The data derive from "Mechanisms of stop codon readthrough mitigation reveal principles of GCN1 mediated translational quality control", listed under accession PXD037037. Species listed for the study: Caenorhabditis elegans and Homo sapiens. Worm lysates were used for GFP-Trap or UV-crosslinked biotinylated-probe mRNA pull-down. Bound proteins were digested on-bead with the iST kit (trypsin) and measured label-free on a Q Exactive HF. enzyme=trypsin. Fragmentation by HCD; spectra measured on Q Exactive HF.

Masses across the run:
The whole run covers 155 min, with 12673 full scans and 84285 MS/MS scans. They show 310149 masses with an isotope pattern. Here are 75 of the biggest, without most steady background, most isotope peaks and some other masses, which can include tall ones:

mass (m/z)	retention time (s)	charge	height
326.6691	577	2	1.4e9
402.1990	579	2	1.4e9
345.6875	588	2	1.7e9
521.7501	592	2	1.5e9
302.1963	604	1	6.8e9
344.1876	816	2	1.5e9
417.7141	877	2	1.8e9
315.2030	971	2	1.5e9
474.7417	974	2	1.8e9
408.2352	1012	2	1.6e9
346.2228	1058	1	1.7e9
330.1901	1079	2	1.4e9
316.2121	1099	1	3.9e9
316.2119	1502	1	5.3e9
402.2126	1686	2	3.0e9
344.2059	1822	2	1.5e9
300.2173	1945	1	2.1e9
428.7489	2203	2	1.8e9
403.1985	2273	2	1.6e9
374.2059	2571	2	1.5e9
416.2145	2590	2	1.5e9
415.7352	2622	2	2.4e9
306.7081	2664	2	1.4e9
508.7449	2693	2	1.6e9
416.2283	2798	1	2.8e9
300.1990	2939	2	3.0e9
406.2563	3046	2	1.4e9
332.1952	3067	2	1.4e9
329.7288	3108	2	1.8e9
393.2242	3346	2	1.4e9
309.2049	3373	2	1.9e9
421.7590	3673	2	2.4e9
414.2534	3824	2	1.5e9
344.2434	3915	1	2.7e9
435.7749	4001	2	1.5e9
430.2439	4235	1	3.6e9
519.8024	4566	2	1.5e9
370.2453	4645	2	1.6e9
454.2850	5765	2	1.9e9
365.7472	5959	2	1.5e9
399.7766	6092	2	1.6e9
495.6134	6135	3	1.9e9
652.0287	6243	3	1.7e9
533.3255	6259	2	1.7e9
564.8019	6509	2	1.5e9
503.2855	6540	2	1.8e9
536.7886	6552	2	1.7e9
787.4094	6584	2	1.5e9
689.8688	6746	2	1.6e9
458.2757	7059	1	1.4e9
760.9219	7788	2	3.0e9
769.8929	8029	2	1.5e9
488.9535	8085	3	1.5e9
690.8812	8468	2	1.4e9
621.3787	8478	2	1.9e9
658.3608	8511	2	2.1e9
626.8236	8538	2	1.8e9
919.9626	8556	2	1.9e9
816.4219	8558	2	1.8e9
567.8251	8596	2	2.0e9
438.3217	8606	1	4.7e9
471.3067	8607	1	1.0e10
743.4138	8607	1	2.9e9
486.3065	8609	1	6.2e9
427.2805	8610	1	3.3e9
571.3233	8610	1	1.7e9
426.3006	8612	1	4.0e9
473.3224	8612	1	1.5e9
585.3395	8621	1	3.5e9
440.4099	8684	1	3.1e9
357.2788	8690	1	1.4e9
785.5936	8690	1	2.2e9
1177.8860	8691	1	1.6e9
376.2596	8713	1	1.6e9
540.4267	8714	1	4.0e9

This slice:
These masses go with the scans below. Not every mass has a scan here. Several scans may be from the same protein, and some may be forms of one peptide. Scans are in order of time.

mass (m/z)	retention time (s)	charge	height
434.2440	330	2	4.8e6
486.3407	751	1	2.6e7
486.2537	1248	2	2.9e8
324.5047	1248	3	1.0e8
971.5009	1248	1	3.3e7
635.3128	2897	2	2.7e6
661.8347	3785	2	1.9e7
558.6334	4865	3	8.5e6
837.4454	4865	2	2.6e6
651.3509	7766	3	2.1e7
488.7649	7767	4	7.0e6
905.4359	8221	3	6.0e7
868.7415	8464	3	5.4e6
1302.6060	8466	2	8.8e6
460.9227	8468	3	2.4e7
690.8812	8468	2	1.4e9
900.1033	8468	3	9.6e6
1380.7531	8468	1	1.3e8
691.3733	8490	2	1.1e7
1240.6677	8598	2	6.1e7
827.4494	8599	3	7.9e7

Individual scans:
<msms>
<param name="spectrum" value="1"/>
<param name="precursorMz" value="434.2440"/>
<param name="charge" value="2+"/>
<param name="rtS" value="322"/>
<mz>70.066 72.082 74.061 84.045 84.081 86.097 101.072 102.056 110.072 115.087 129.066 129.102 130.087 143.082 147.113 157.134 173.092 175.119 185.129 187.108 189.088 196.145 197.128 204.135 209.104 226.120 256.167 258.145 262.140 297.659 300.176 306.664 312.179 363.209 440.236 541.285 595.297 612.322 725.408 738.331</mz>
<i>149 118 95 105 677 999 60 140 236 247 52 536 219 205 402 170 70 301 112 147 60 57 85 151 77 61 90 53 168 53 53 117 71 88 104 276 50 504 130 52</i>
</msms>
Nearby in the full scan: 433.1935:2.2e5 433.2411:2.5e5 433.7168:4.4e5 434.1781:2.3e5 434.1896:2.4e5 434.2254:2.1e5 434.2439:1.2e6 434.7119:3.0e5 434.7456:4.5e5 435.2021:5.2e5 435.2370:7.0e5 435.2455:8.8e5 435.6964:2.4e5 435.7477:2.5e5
Marked peaks: 74.061 (immonium T), 84.045 (immonium Q-NH3), 86.097 (immonium L/I), 101.072 (immonium Q), 110.072 (immonium H), 115.087 (a2), 143.082 (b2), 157.134 (int AI-CO), 173.092 (int AT), 175.119 (y1), 185.129 (int AI), 256.167 (b3), 262.140 (y4-H2O^2+), 297.659 (y5-H2O^2+), 306.664 (y5^2+), 312.179 (y2), 363.209 (y6^2+), 440.236 (y3), 541.285 (y4), 595.297 (y5-NH3), 612.322 (y5), 725.408 (y6)
Peptide call: AAIATQHR - 99%
Protein: Large ribosomal subunit protein mL62 (mrpl-58, Q95QC2)

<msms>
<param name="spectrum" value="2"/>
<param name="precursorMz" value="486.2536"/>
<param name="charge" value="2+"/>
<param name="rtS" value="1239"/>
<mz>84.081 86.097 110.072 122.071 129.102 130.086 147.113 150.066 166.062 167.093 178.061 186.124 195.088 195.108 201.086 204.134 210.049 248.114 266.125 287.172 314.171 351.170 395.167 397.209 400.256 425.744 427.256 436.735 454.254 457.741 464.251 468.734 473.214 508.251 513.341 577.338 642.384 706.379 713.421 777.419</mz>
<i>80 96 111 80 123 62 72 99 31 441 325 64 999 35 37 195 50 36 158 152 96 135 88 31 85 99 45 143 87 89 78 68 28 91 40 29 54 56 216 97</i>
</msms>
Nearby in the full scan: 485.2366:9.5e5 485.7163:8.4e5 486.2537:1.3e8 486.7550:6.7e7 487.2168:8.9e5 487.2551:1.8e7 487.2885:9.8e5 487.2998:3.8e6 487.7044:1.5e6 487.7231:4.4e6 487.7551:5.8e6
Marked peaks: 84.081 (immonium K-NH3), 86.097 (immonium L/I), 110.072 (immonium H), 129.102 (y1-H2O), 130.086 (y1-NH3), 147.113 (y1), 167.093 (a2), 186.124 (y2-H2O), 195.088 (b2), 201.086 (int AE), 204.134 (y2), 248.114 (b3-H2O), 266.125 (b3), 287.172 (y3-CH4SO), 314.171 (int AEI), 351.170 (y3), 395.167 (b4), 400.256 (y4-CH4SO), 425.744 (y8-CH4SO^2+), 427.256 (int AEIL), 454.254 (precursor-CH4SO^2+), 457.741 (y8^2+), 464.251 (y4), 508.251 (b5), 513.341 (y5-CH4SO), 577.338 (y5), 642.384 (y6-CH4SO), 706.379 (y6), 713.421 (y7-CH4SO), 777.419 (y7)
Peptide call: GHAEILM[+15.9949]GK - 99%
Protein: Large ribosomal subunit protein uL10 (rplp-0, Q93572)

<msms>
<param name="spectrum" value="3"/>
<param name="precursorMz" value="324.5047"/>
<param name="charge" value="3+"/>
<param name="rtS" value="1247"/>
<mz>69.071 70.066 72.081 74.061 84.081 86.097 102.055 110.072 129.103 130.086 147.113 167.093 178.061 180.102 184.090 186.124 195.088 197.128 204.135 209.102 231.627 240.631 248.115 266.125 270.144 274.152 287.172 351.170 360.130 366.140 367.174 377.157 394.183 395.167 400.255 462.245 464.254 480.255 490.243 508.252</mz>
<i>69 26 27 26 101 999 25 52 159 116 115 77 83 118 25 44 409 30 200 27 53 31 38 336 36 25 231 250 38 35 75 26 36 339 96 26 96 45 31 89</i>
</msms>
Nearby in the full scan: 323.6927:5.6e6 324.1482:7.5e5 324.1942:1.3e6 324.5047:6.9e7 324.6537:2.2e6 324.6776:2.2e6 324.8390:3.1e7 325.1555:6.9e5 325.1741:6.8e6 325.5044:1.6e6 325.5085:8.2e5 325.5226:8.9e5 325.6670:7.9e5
Same neutral mass as scan 2, in a different charge state and at about the same time. The peaks in common include that scan's b2, b3, b4, b5, y1, y2, y3 and y4.
Marked peaks: 74.061 (y1^2+), 84.081 (immonium K-NH3), 86.097 (immonium L/I), 102.055 (immonium E), 110.072 (immonium H), 129.103 (y1-H2O), 130.086 (y1-NH3), 147.113 (y1), 167.093 (a2), 186.124 (y2-H2O), 195.088 (b2), 204.135 (y2), 209.102 (int HA), 248.115 (b3-H2O), 266.125 (b3), 287.172 (y3-CH4SO), 351.170 (y3), 367.174 (a4), 377.157 (b4-H2O), 395.167 (b4), 400.255 (y4-CH4SO), 464.254 (y4), 480.255 (a5), 490.243 (b5-H2O), 508.252 (b5)
Peptide call: GHAEILM[+15.9949]GK - 99%
Protein: Large ribosomal subunit protein uL10 (rplp-0, Q93572)

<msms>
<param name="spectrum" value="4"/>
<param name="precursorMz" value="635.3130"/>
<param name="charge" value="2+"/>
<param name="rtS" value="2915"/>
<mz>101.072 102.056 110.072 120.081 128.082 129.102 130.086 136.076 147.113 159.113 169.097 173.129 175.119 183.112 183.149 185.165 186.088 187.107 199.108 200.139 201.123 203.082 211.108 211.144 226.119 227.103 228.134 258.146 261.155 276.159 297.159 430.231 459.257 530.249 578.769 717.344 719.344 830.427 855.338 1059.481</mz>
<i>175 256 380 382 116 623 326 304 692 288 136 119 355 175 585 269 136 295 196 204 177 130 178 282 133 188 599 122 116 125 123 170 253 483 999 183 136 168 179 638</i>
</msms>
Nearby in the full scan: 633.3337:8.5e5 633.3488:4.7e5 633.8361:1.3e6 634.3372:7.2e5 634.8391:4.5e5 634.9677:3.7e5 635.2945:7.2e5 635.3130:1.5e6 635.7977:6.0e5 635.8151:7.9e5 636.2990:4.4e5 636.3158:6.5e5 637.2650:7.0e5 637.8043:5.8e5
Marked peaks: 101.072 (immonium Q), 102.056 (immonium E), 129.102 (y1-H2O), 130.086 (y1-NH3), 147.113 (y1), 183.149 (a2), 199.108 (int PE-CO), 211.144 (b2), 226.119 (int PQ), 227.103 (int PE), 258.146 (y2-H2O), 276.159 (y2), 430.231 (y4), 530.249 (y10^2+), 578.769 (y11^2+), 719.344 (y7), 1059.481 (y10)
Peptide call: LPPQN[+0.9840]TGMGPEK - 80% or LPPQ[+0.9840]NTGMGPEK - 15%
Protein: Large ribosomal subunit protein uL10 (rplp-0, Q93572)

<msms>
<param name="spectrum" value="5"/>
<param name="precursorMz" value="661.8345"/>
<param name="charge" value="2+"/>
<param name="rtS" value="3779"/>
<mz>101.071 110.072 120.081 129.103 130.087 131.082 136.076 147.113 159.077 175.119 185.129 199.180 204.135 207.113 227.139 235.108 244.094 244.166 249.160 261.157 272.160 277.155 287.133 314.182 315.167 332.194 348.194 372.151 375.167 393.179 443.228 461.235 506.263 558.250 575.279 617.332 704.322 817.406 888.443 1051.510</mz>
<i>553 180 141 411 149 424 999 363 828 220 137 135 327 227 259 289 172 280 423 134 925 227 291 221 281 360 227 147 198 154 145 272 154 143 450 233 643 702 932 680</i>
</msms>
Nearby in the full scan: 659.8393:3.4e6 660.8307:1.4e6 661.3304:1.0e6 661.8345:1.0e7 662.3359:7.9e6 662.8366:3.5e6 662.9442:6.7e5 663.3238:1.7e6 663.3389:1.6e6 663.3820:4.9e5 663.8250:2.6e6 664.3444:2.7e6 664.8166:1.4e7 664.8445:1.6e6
Marked peaks: 101.071 (immonium Q), 129.103 (y1-H2O), 130.087 (y1-NH3), 131.082 (a2), 136.076 (immonium Y), 147.113 (y1), 159.077 (b2), 185.129 (int AI), 204.135 (y2), 207.113 (int YA-CO), 235.108 (int YA), 244.094 (int EN), 244.166 (a3), 249.160 (int IY-CO), 272.160 (b3), 277.155 (int IY), 314.182 (y3-H2O), 315.167 (y3-NH3), 332.194 (y3), 348.194 (int AIY), 372.151 (int NEQ), 443.228 (y4-H2O), 461.235 (y4), 506.263 (b5), 558.250 (y5-NH3), 575.279 (y5), 704.322 (y6), 817.406 (y7), 888.443 (y8), 1051.510 (y9)
Peptide call: SAIYAIENEQGK - 99%
Protein: Large ribosomal subunit protein mL62 (mrpl-58, Q95QC2)

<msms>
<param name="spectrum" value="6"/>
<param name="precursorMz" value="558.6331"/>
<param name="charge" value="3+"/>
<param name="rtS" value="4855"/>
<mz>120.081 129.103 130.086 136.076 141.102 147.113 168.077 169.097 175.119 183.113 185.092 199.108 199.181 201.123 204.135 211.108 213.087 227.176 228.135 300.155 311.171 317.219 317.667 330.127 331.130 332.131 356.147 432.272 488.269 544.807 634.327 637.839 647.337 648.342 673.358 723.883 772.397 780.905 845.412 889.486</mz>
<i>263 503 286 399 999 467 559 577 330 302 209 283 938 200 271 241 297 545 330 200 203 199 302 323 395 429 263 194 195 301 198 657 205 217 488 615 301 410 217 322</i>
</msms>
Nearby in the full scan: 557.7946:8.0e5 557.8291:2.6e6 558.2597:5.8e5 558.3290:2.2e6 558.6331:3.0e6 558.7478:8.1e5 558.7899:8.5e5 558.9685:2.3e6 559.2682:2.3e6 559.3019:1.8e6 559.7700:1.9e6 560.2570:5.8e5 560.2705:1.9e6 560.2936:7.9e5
Marked peaks: 175.119 (y1), 211.108 (b2-NH3), 228.135 (b2), 300.155 (int GEL), 311.171 (b3-H2O), 317.667 (y5^2+), 432.272 (y3), 488.269 (y8^2+), 544.807 (y9^2+), 634.327 (y5), 637.839 (y11^2+), 673.358 (y12^2+), 723.883 (y13^2+), 772.397 (y14-NH3^2+), 780.905 (y14^2+), 845.412 (y7-NH3)
Peptide call: INTAGELIIDSDRTR - 99%
Protein: Large ribosomal subunit protein mL62 (mrpl-58, Q95QC2)

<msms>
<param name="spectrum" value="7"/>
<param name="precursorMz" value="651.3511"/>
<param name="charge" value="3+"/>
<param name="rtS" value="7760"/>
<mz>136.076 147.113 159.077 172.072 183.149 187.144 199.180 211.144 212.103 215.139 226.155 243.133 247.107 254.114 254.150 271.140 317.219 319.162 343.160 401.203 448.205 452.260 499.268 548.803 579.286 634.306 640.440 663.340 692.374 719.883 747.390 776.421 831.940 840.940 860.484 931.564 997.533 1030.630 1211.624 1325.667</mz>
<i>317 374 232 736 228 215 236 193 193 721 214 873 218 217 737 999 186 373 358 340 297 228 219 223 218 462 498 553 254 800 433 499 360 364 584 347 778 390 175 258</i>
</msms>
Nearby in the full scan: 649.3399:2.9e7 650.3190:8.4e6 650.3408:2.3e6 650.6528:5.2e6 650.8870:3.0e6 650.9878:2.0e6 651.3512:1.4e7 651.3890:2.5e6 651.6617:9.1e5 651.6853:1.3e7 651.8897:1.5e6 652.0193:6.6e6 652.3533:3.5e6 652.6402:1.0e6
Marked peaks: 147.113 (y1), 159.077 (b2), 187.144 (int TI-CO), 215.139 (int TI), 243.133 (int IE), 254.150 (b3-H2O), 319.162 (y3), 343.160 (int LND), 401.203 (b4), 448.205 (y4), 499.268 (y8^2+), 548.803 (y9^2+), 634.306 (y5), 663.340 (y11^2+), 719.883 (y12^2+), 747.390 (y6), 776.421 (y13^2+), 831.940 (y14-H2O^2+), 840.940 (y14^2+), 860.484 (y7), 997.533 (y8), 1211.624 (y10), 1325.667 (y11)
Peptide call: GTIEILNDVHLIK[+58.0055]EGDK - 75%
Protein: Large ribosomal subunit protein uL10 (rplp-0, Q93572), if the peptide is right

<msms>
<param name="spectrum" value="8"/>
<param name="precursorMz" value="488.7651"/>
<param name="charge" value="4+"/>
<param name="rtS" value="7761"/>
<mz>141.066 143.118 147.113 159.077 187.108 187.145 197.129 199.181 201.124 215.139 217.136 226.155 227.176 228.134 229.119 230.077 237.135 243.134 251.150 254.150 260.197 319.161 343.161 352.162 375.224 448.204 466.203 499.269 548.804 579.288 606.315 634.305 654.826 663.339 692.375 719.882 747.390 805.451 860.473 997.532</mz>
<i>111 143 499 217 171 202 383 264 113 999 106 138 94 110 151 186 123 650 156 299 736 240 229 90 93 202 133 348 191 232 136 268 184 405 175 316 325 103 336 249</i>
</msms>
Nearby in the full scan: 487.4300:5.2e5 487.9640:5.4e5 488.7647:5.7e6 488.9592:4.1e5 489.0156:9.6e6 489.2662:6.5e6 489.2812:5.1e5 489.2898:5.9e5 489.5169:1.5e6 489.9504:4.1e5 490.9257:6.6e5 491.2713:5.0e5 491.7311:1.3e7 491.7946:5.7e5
Marked peaks: 141.066 (b2-H2O), 147.113 (y1), 159.077 (b2), 187.145 (int TI-CO), 197.129 (int TI-H2O), 199.181 (int IL-CO), 215.139 (int TI), 227.176 (int IL), 228.134 (int LN), 230.077 (int ND), 237.135 (int VH), 243.134 (int IE), 251.150 (int HL), 254.150 (b3-H2O), 319.161 (y3), 343.161 (int LND), 352.162 (int DVH), 448.204 (y4), 466.203 (int NDVH), 499.269 (y8^2+), 548.804 (y9^2+), 606.315 (y10^2+), 634.305 (y5), 654.826 (y11-NH3^2+), 663.339 (y11^2+), 719.882 (y12^2+), 747.390 (y6), 860.473 (y7), 997.532 (y8)
Peptide call: GTIEILNDVHLIK[+58.0055]EGDK - 75%
Protein: Large ribosomal subunit protein uL10 (rplp-0, Q93572), if the peptide is right

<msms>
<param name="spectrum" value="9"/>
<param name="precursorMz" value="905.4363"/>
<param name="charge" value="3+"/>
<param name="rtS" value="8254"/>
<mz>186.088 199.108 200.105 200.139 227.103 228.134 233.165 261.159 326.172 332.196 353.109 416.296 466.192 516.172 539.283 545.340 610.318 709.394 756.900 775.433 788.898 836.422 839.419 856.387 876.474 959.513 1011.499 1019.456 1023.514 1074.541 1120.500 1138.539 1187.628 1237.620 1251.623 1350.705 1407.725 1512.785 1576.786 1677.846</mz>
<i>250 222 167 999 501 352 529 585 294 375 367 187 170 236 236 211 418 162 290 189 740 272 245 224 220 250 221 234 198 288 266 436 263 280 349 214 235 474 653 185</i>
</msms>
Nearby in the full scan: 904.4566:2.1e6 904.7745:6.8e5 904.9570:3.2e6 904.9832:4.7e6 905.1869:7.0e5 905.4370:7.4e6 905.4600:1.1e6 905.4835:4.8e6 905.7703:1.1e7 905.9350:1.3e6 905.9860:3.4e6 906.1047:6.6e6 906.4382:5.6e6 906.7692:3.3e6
Marked peaks: 199.108 (int TP), 200.139 (a2), 227.103 (int PE), 228.134 (b2), 326.172 (int PEV), 416.296 (y3), 545.340 (y4), 756.900 (y13-CH4SO^2+), 775.433 (y6), 788.898 (y13^2+), 839.419 (y14^2+), 856.387 (b8-H2O), 876.474 (y7), 959.513 (y8-CH4SO), 1019.456 (b9-H2O), 1023.514 (y8), 1074.541 (y9-CH4SO), 1120.500 (b10-H2O), 1138.539 (y9), 1187.628 (y10-CH4SO), 1251.623 (y10), 1350.705 (y11), 1512.785 (y13-CH4SO), 1576.786 (y13), 1677.846 (y14)
Peptide call: QVYD[-18.0106]DGTLYTPEVLDM[+15.9949]TTEELRK - 40% or QVYDD[-18.0106]GTLYTPEVLDM[+15.9949]TTEELRK - 40% or QVYDDGT[-18.0106]LYTPEVLDM[+15.9949]TTEELRK - 10%
Protein: Large ribosomal subunit protein uL10 (rplp-0, Q93572)

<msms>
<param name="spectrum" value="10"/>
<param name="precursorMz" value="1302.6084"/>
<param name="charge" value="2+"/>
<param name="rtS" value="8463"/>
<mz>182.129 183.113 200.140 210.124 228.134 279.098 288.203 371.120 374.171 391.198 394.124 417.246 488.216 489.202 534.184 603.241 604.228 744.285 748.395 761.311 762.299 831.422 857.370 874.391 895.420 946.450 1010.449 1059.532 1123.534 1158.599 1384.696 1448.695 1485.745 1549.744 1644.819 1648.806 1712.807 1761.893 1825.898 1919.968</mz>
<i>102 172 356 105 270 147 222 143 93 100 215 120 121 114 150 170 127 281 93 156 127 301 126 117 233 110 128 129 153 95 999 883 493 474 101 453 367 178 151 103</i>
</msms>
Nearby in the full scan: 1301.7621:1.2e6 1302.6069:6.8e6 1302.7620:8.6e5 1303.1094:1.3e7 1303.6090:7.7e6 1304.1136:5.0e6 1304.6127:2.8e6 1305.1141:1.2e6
Marked peaks: 200.140 (a2), 210.124 (b2-H2O), 228.134 (b2), 279.098 (int YD), 288.203 (y2), 374.171 (b3-NH3), 391.198 (b3), 394.124 (int YDD), 417.246 (y3), 488.216 (b4-H2O), 489.202 (b4-NH3), 603.241 (b5-H2O), 604.228 (b5-NH3), 761.311 (b7-H2O), 762.299 (b7-NH3), 831.422 (y7-CH4SO), 874.391 (b8-H2O), 895.420 (y7), 946.450 (y8-CH4SO), 1010.449 (y8), 1059.532 (y9-CH4SO), 1123.534 (y9), 1158.599 (y10-CH4SO), 1384.696 (y12-CH4SO), 1448.695 (y12), 1485.745 (y13-CH4SO), 1549.744 (y13), 1648.806 (y14-CH4SO), 1712.807 (y14), 1761.893 (y15-CH4SO), 1825.898 (y15), 1919.968 (y17-CH4SO)
Peptide call: QVYDDGTLYTPEVLDM[+15.9949]TTEELR - 99%
Protein: Large ribosomal subunit protein uL10 (rplp-0, Q93572)

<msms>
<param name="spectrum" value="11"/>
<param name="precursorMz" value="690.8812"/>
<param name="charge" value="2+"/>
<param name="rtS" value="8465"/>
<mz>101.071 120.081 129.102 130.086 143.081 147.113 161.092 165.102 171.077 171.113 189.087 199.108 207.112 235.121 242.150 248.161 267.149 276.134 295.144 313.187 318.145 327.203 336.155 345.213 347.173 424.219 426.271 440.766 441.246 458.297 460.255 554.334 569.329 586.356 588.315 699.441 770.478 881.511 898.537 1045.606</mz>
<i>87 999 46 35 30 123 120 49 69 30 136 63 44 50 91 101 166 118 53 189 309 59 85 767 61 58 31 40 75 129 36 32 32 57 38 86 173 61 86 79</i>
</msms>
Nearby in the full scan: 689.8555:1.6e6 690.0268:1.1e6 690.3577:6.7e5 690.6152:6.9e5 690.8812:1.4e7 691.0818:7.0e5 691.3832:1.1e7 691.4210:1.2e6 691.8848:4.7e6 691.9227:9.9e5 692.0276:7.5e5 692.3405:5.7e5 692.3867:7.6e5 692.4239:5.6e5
Marked peaks: 101.071 (immonium Q), 120.081 (immonium F), 129.102 (y1-H2O), 130.086 (y1-NH3), 147.113 (y1), 161.092 (a2), 171.077 (b2-H2O), 171.113 (int PT-CO), 189.087 (b2), 199.108 (int PT), 242.150 (int LQ), 248.161 (y2), 267.149 (int FF-CO), 276.134 (int FQ), 295.144 (int FF), 313.187 (int QAL), 318.145 (b3-H2O), 327.203 (y3-H2O), 336.155 (b3), 345.213 (y3), 347.173 (int FQA), 426.271 (int ALQI), 440.766 (y8-H2O^2+), 441.246 (int QALQ), 458.297 (y4), 460.255 (int FQAL), 569.329 (y5-NH3), 586.356 (y5), 699.441 (y6), 770.478 (y7), 881.511 (y8-NH3), 898.537 (y8), 1045.606 (y9)
Peptide call: TSFFQALQIPTK - 99%
Protein: Large ribosomal subunit protein uL10 (rplp-0, Q93572)

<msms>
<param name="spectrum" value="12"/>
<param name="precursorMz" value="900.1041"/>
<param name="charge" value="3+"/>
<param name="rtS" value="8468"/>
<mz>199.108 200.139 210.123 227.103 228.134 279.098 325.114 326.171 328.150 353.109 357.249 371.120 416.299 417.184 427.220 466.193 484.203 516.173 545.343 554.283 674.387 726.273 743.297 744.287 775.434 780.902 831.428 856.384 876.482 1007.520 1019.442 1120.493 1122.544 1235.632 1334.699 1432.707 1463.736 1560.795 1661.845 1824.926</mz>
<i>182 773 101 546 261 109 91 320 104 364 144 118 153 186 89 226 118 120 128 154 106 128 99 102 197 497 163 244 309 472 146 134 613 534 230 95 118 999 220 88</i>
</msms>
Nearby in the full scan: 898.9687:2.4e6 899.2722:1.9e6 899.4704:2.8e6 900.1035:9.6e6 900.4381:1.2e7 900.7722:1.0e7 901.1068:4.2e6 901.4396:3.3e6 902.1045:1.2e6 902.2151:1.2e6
Marked peaks: 199.108 (int TP), 200.139 (a2), 210.123 (b2-H2O), 227.103 (int PE), 228.134 (b2), 326.171 (int PEV), 328.150 (int TPE), 371.120 (int D[-18.0106]DGT), 416.299 (y3), 427.220 (int TPEV), 545.343 (y4), 554.283 (int PEVLD), 674.387 (y5), 743.297 (b7-H2O), 744.287 (b7-NH3), 775.434 (y6), 780.902 (y13^2+), 831.428 (y14^2+), 856.384 (b8-H2O), 876.482 (y7), 1007.520 (y8), 1019.442 (b9-H2O), 1120.493 (b10-H2O), 1122.544 (y9), 1235.632 (y10), 1334.699 (y11), 1463.736 (y12), 1560.795 (y13), 1661.845 (y14), 1824.926 (y15)
Peptide call: QVYD[-18.0106]DGTLYTPEVLDMTTEELRK - 40% or QVYDD[-18.0106]GTLYTPEVLDMTTEELRK - 40% or QVYDDGT[-18.0106]LYTPEVLDMTTEELRK - 10%
Protein: Large ribosomal subunit protein uL10 (rplp-0, Q93572)

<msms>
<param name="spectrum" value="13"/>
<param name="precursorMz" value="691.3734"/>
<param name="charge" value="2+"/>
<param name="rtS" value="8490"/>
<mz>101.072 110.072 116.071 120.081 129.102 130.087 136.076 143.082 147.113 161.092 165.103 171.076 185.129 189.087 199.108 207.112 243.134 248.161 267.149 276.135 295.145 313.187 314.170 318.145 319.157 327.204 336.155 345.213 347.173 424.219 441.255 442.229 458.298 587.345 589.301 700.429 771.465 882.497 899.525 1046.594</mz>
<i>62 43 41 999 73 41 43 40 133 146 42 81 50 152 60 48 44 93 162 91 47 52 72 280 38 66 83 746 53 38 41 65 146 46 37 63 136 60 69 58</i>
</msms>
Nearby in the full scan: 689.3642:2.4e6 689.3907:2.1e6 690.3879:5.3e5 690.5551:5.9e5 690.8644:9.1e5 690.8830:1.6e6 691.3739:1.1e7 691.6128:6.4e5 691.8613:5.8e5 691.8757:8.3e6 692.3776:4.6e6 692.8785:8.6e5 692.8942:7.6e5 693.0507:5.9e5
Compared with scan 11, this peptide measures about 0.98 Da heavier. The peaks in common include scan 11's b2, b3, y1, y2, y3 and y4. Shifted by that mass: scan 11's y5 to 587.345, y6 to 700.429, y7 to 771.465, y8 to 899.525, y9 to 1046.594.
Marked peaks: 101.072 (immonium Q), 120.081 (immonium F), 129.102 (y1-H2O), 130.087 (y1-NH3), 147.113 (y1), 161.092 (a2), 171.076 (b2-H2O), 185.129 (int AL), 189.087 (b2), 199.108 (int PT), 243.134 (int LQ[+0.9840]), 248.161 (y2), 267.149 (int FF-CO), 276.135 (int FQ), 295.145 (int FF), 313.187 (int QAL), 314.170 (int ALQ[+0.9840]), 318.145 (b3-H2O), 327.204 (y3-H2O), 336.155 (b3), 345.213 (y3), 347.173 (int FQA), 441.255 (y8-H2O^2+), 442.229 (int QALQ[+0.9840]), 458.298 (y4), 587.345 (y5), 700.429 (y6), 771.465 (y7), 882.497 (y8-NH3), 899.525 (y8), 1046.594 (y9)
Peptide call: TSFFQALQ[+0.9840]IPTK - 99%
Protein: Large ribosomal subunit protein uL10 (rplp-0, Q93572)

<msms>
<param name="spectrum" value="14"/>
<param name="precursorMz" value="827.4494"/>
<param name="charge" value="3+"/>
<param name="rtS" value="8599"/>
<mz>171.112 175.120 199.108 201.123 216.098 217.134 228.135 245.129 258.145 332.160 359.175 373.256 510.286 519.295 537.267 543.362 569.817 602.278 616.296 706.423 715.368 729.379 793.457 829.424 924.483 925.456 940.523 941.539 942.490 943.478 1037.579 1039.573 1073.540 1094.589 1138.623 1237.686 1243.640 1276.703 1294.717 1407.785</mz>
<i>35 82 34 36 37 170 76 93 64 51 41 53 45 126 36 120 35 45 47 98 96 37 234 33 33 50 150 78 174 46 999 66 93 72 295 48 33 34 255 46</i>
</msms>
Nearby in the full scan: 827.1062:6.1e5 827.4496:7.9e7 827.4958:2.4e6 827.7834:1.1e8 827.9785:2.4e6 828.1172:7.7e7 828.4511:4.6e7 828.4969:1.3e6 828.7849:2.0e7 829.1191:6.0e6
Marked peaks: 171.112 (int LG), 175.120 (y1), 199.108 (int TP), 201.123 (int VT), 216.098 (int GAS), 217.134 (int PF-CO), 228.135 (b3), 245.129 (int PF), 258.145 (int GVT), 332.160 (int PFS), 359.175 (int LNM), 373.256 (y3), 510.286 (y9-H2O^2+), 519.295 (y9^2+), 543.362 (y5), 569.817 (y10^2+), 602.278 (b7), 706.423 (y6), 715.368 (b8), 793.457 (y7), 924.483 (b10-H2O), 925.456 (b10-NH3), 940.523 (y8), 942.490 (b10), 1037.579 (y9), 1073.540 (b11), 1138.623 (y10), 1237.686 (y11), 1243.640 (b13), 1276.703 (y12-H2O), 1294.717 (y12), 1407.785 (y13)
Peptide call: VGASESALLNMLGVTPFSYGLVVR - 99%
Protein: Large ribosomal subunit protein uL10 (rplp-0, Q93572)

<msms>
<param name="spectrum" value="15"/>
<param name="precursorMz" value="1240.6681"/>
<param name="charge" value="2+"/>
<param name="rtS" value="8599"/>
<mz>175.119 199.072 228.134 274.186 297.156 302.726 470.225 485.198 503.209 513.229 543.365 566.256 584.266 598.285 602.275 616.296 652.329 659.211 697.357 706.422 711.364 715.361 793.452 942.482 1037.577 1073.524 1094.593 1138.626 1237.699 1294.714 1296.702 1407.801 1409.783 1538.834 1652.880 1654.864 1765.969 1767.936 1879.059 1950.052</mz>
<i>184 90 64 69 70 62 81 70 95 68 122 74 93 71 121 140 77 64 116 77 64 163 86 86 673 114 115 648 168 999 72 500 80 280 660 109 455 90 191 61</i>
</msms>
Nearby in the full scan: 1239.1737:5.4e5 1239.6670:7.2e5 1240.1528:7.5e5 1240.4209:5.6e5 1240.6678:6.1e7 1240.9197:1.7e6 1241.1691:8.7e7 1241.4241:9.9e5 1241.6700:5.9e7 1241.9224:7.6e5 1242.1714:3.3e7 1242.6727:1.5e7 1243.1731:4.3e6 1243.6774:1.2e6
The same neutral mass as scan 14, at another charge and at about the same time. Recurring here: scan 14's y5, y6, y7, y9, y10, y11, y12 and y13.
Marked peaks: 175.119 (y1), 228.134 (b3), 274.186 (y2), 297.156 (b4-H2O), 513.229 (b6-H2O), 543.365 (y5), 584.266 (b7-H2O), 602.275 (b7), 697.357 (b8-H2O), 706.422 (y6), 715.361 (b8), 793.452 (y7), 942.482 (b10), 1037.577 (y9), 1073.524 (b11), 1138.626 (y10), 1237.699 (y11), 1294.714 (y12), 1407.801 (y13), 1538.834 (y14), 1652.880 (y15), 1765.969 (y16), 1879.059 (y17)
Peptide call: VGASESALLNMLGVTPFSYGLVVR - 99%
Protein: Large ribosomal subunit protein uL10 (rplp-0, Q93572)

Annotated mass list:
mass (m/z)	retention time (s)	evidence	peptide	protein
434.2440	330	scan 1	AAIATQHR	mrpl-58
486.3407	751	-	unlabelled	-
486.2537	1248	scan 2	GHAEILM[+15.9949]GK	rplp-0
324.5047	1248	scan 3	GHAEILM[+15.9949]GK	rplp-0
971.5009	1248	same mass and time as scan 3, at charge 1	GHAEILM[+15.9949]GK	rplp-0
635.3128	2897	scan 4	LPPQN[+0.9840]TGMGPEK (site uncertain)	rplp-0
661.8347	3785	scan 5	SAIYAIENEQGK	mrpl-58
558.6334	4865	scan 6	INTAGELIIDSDRTR	mrpl-58
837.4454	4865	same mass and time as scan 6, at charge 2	INTAGELIIDSDRTR	mrpl-58
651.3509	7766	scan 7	GTIEILNDVHLIK[+58.0055]EGDK (uncertain)	rplp-0, if the peptide is right
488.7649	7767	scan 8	GTIEILNDVHLIK[+58.0055]EGDK (uncertain)	rplp-0, if the peptide is right
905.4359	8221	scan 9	QVYD[-18.0106]DGTLYTPEVLDM[+15.9949]TTEELRK (site uncertain)	rplp-0
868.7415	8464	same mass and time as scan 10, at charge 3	QVYDDGTLYTPEVLDM[+15.9949]TTEELR	rplp-0
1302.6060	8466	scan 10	QVYDDGTLYTPEVLDM[+15.9949]TTEELR	rplp-0
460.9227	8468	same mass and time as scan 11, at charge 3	TSFFQALQIPTK	rplp-0
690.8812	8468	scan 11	TSFFQALQIPTK	rplp-0
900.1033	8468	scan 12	QVYD[-18.0106]DGTLYTPEVLDMTTEELRK (site uncertain)	rplp-0
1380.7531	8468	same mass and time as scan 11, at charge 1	TSFFQALQIPTK	rplp-0
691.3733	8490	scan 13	TSFFQALQ[+0.9840]IPTK	rplp-0
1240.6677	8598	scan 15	VGASESALLNMLGVTPFSYGLVVR	rplp-0
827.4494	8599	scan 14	VGASESALLNMLGVTPFSYGLVVR	rplp-0

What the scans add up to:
- Scans 1, 5 and 6: 3 peptides of Large ribosomal subunit protein mL62 (mrpl-58, Q95QC2). These scans cover residues 83-97, 112-123 and 138-145 of its 165 residues.
- Scans 2, 3, 4, 9, 10, 11, 12, 13, 14 and 15: 6 peptides of Large ribosomal subunit protein uL10 (rplp-0, Q93572). These scans cover residues 49-57, 123-146 and 167-213 of its 312 residues. Scans 7 and 8 may belong here too.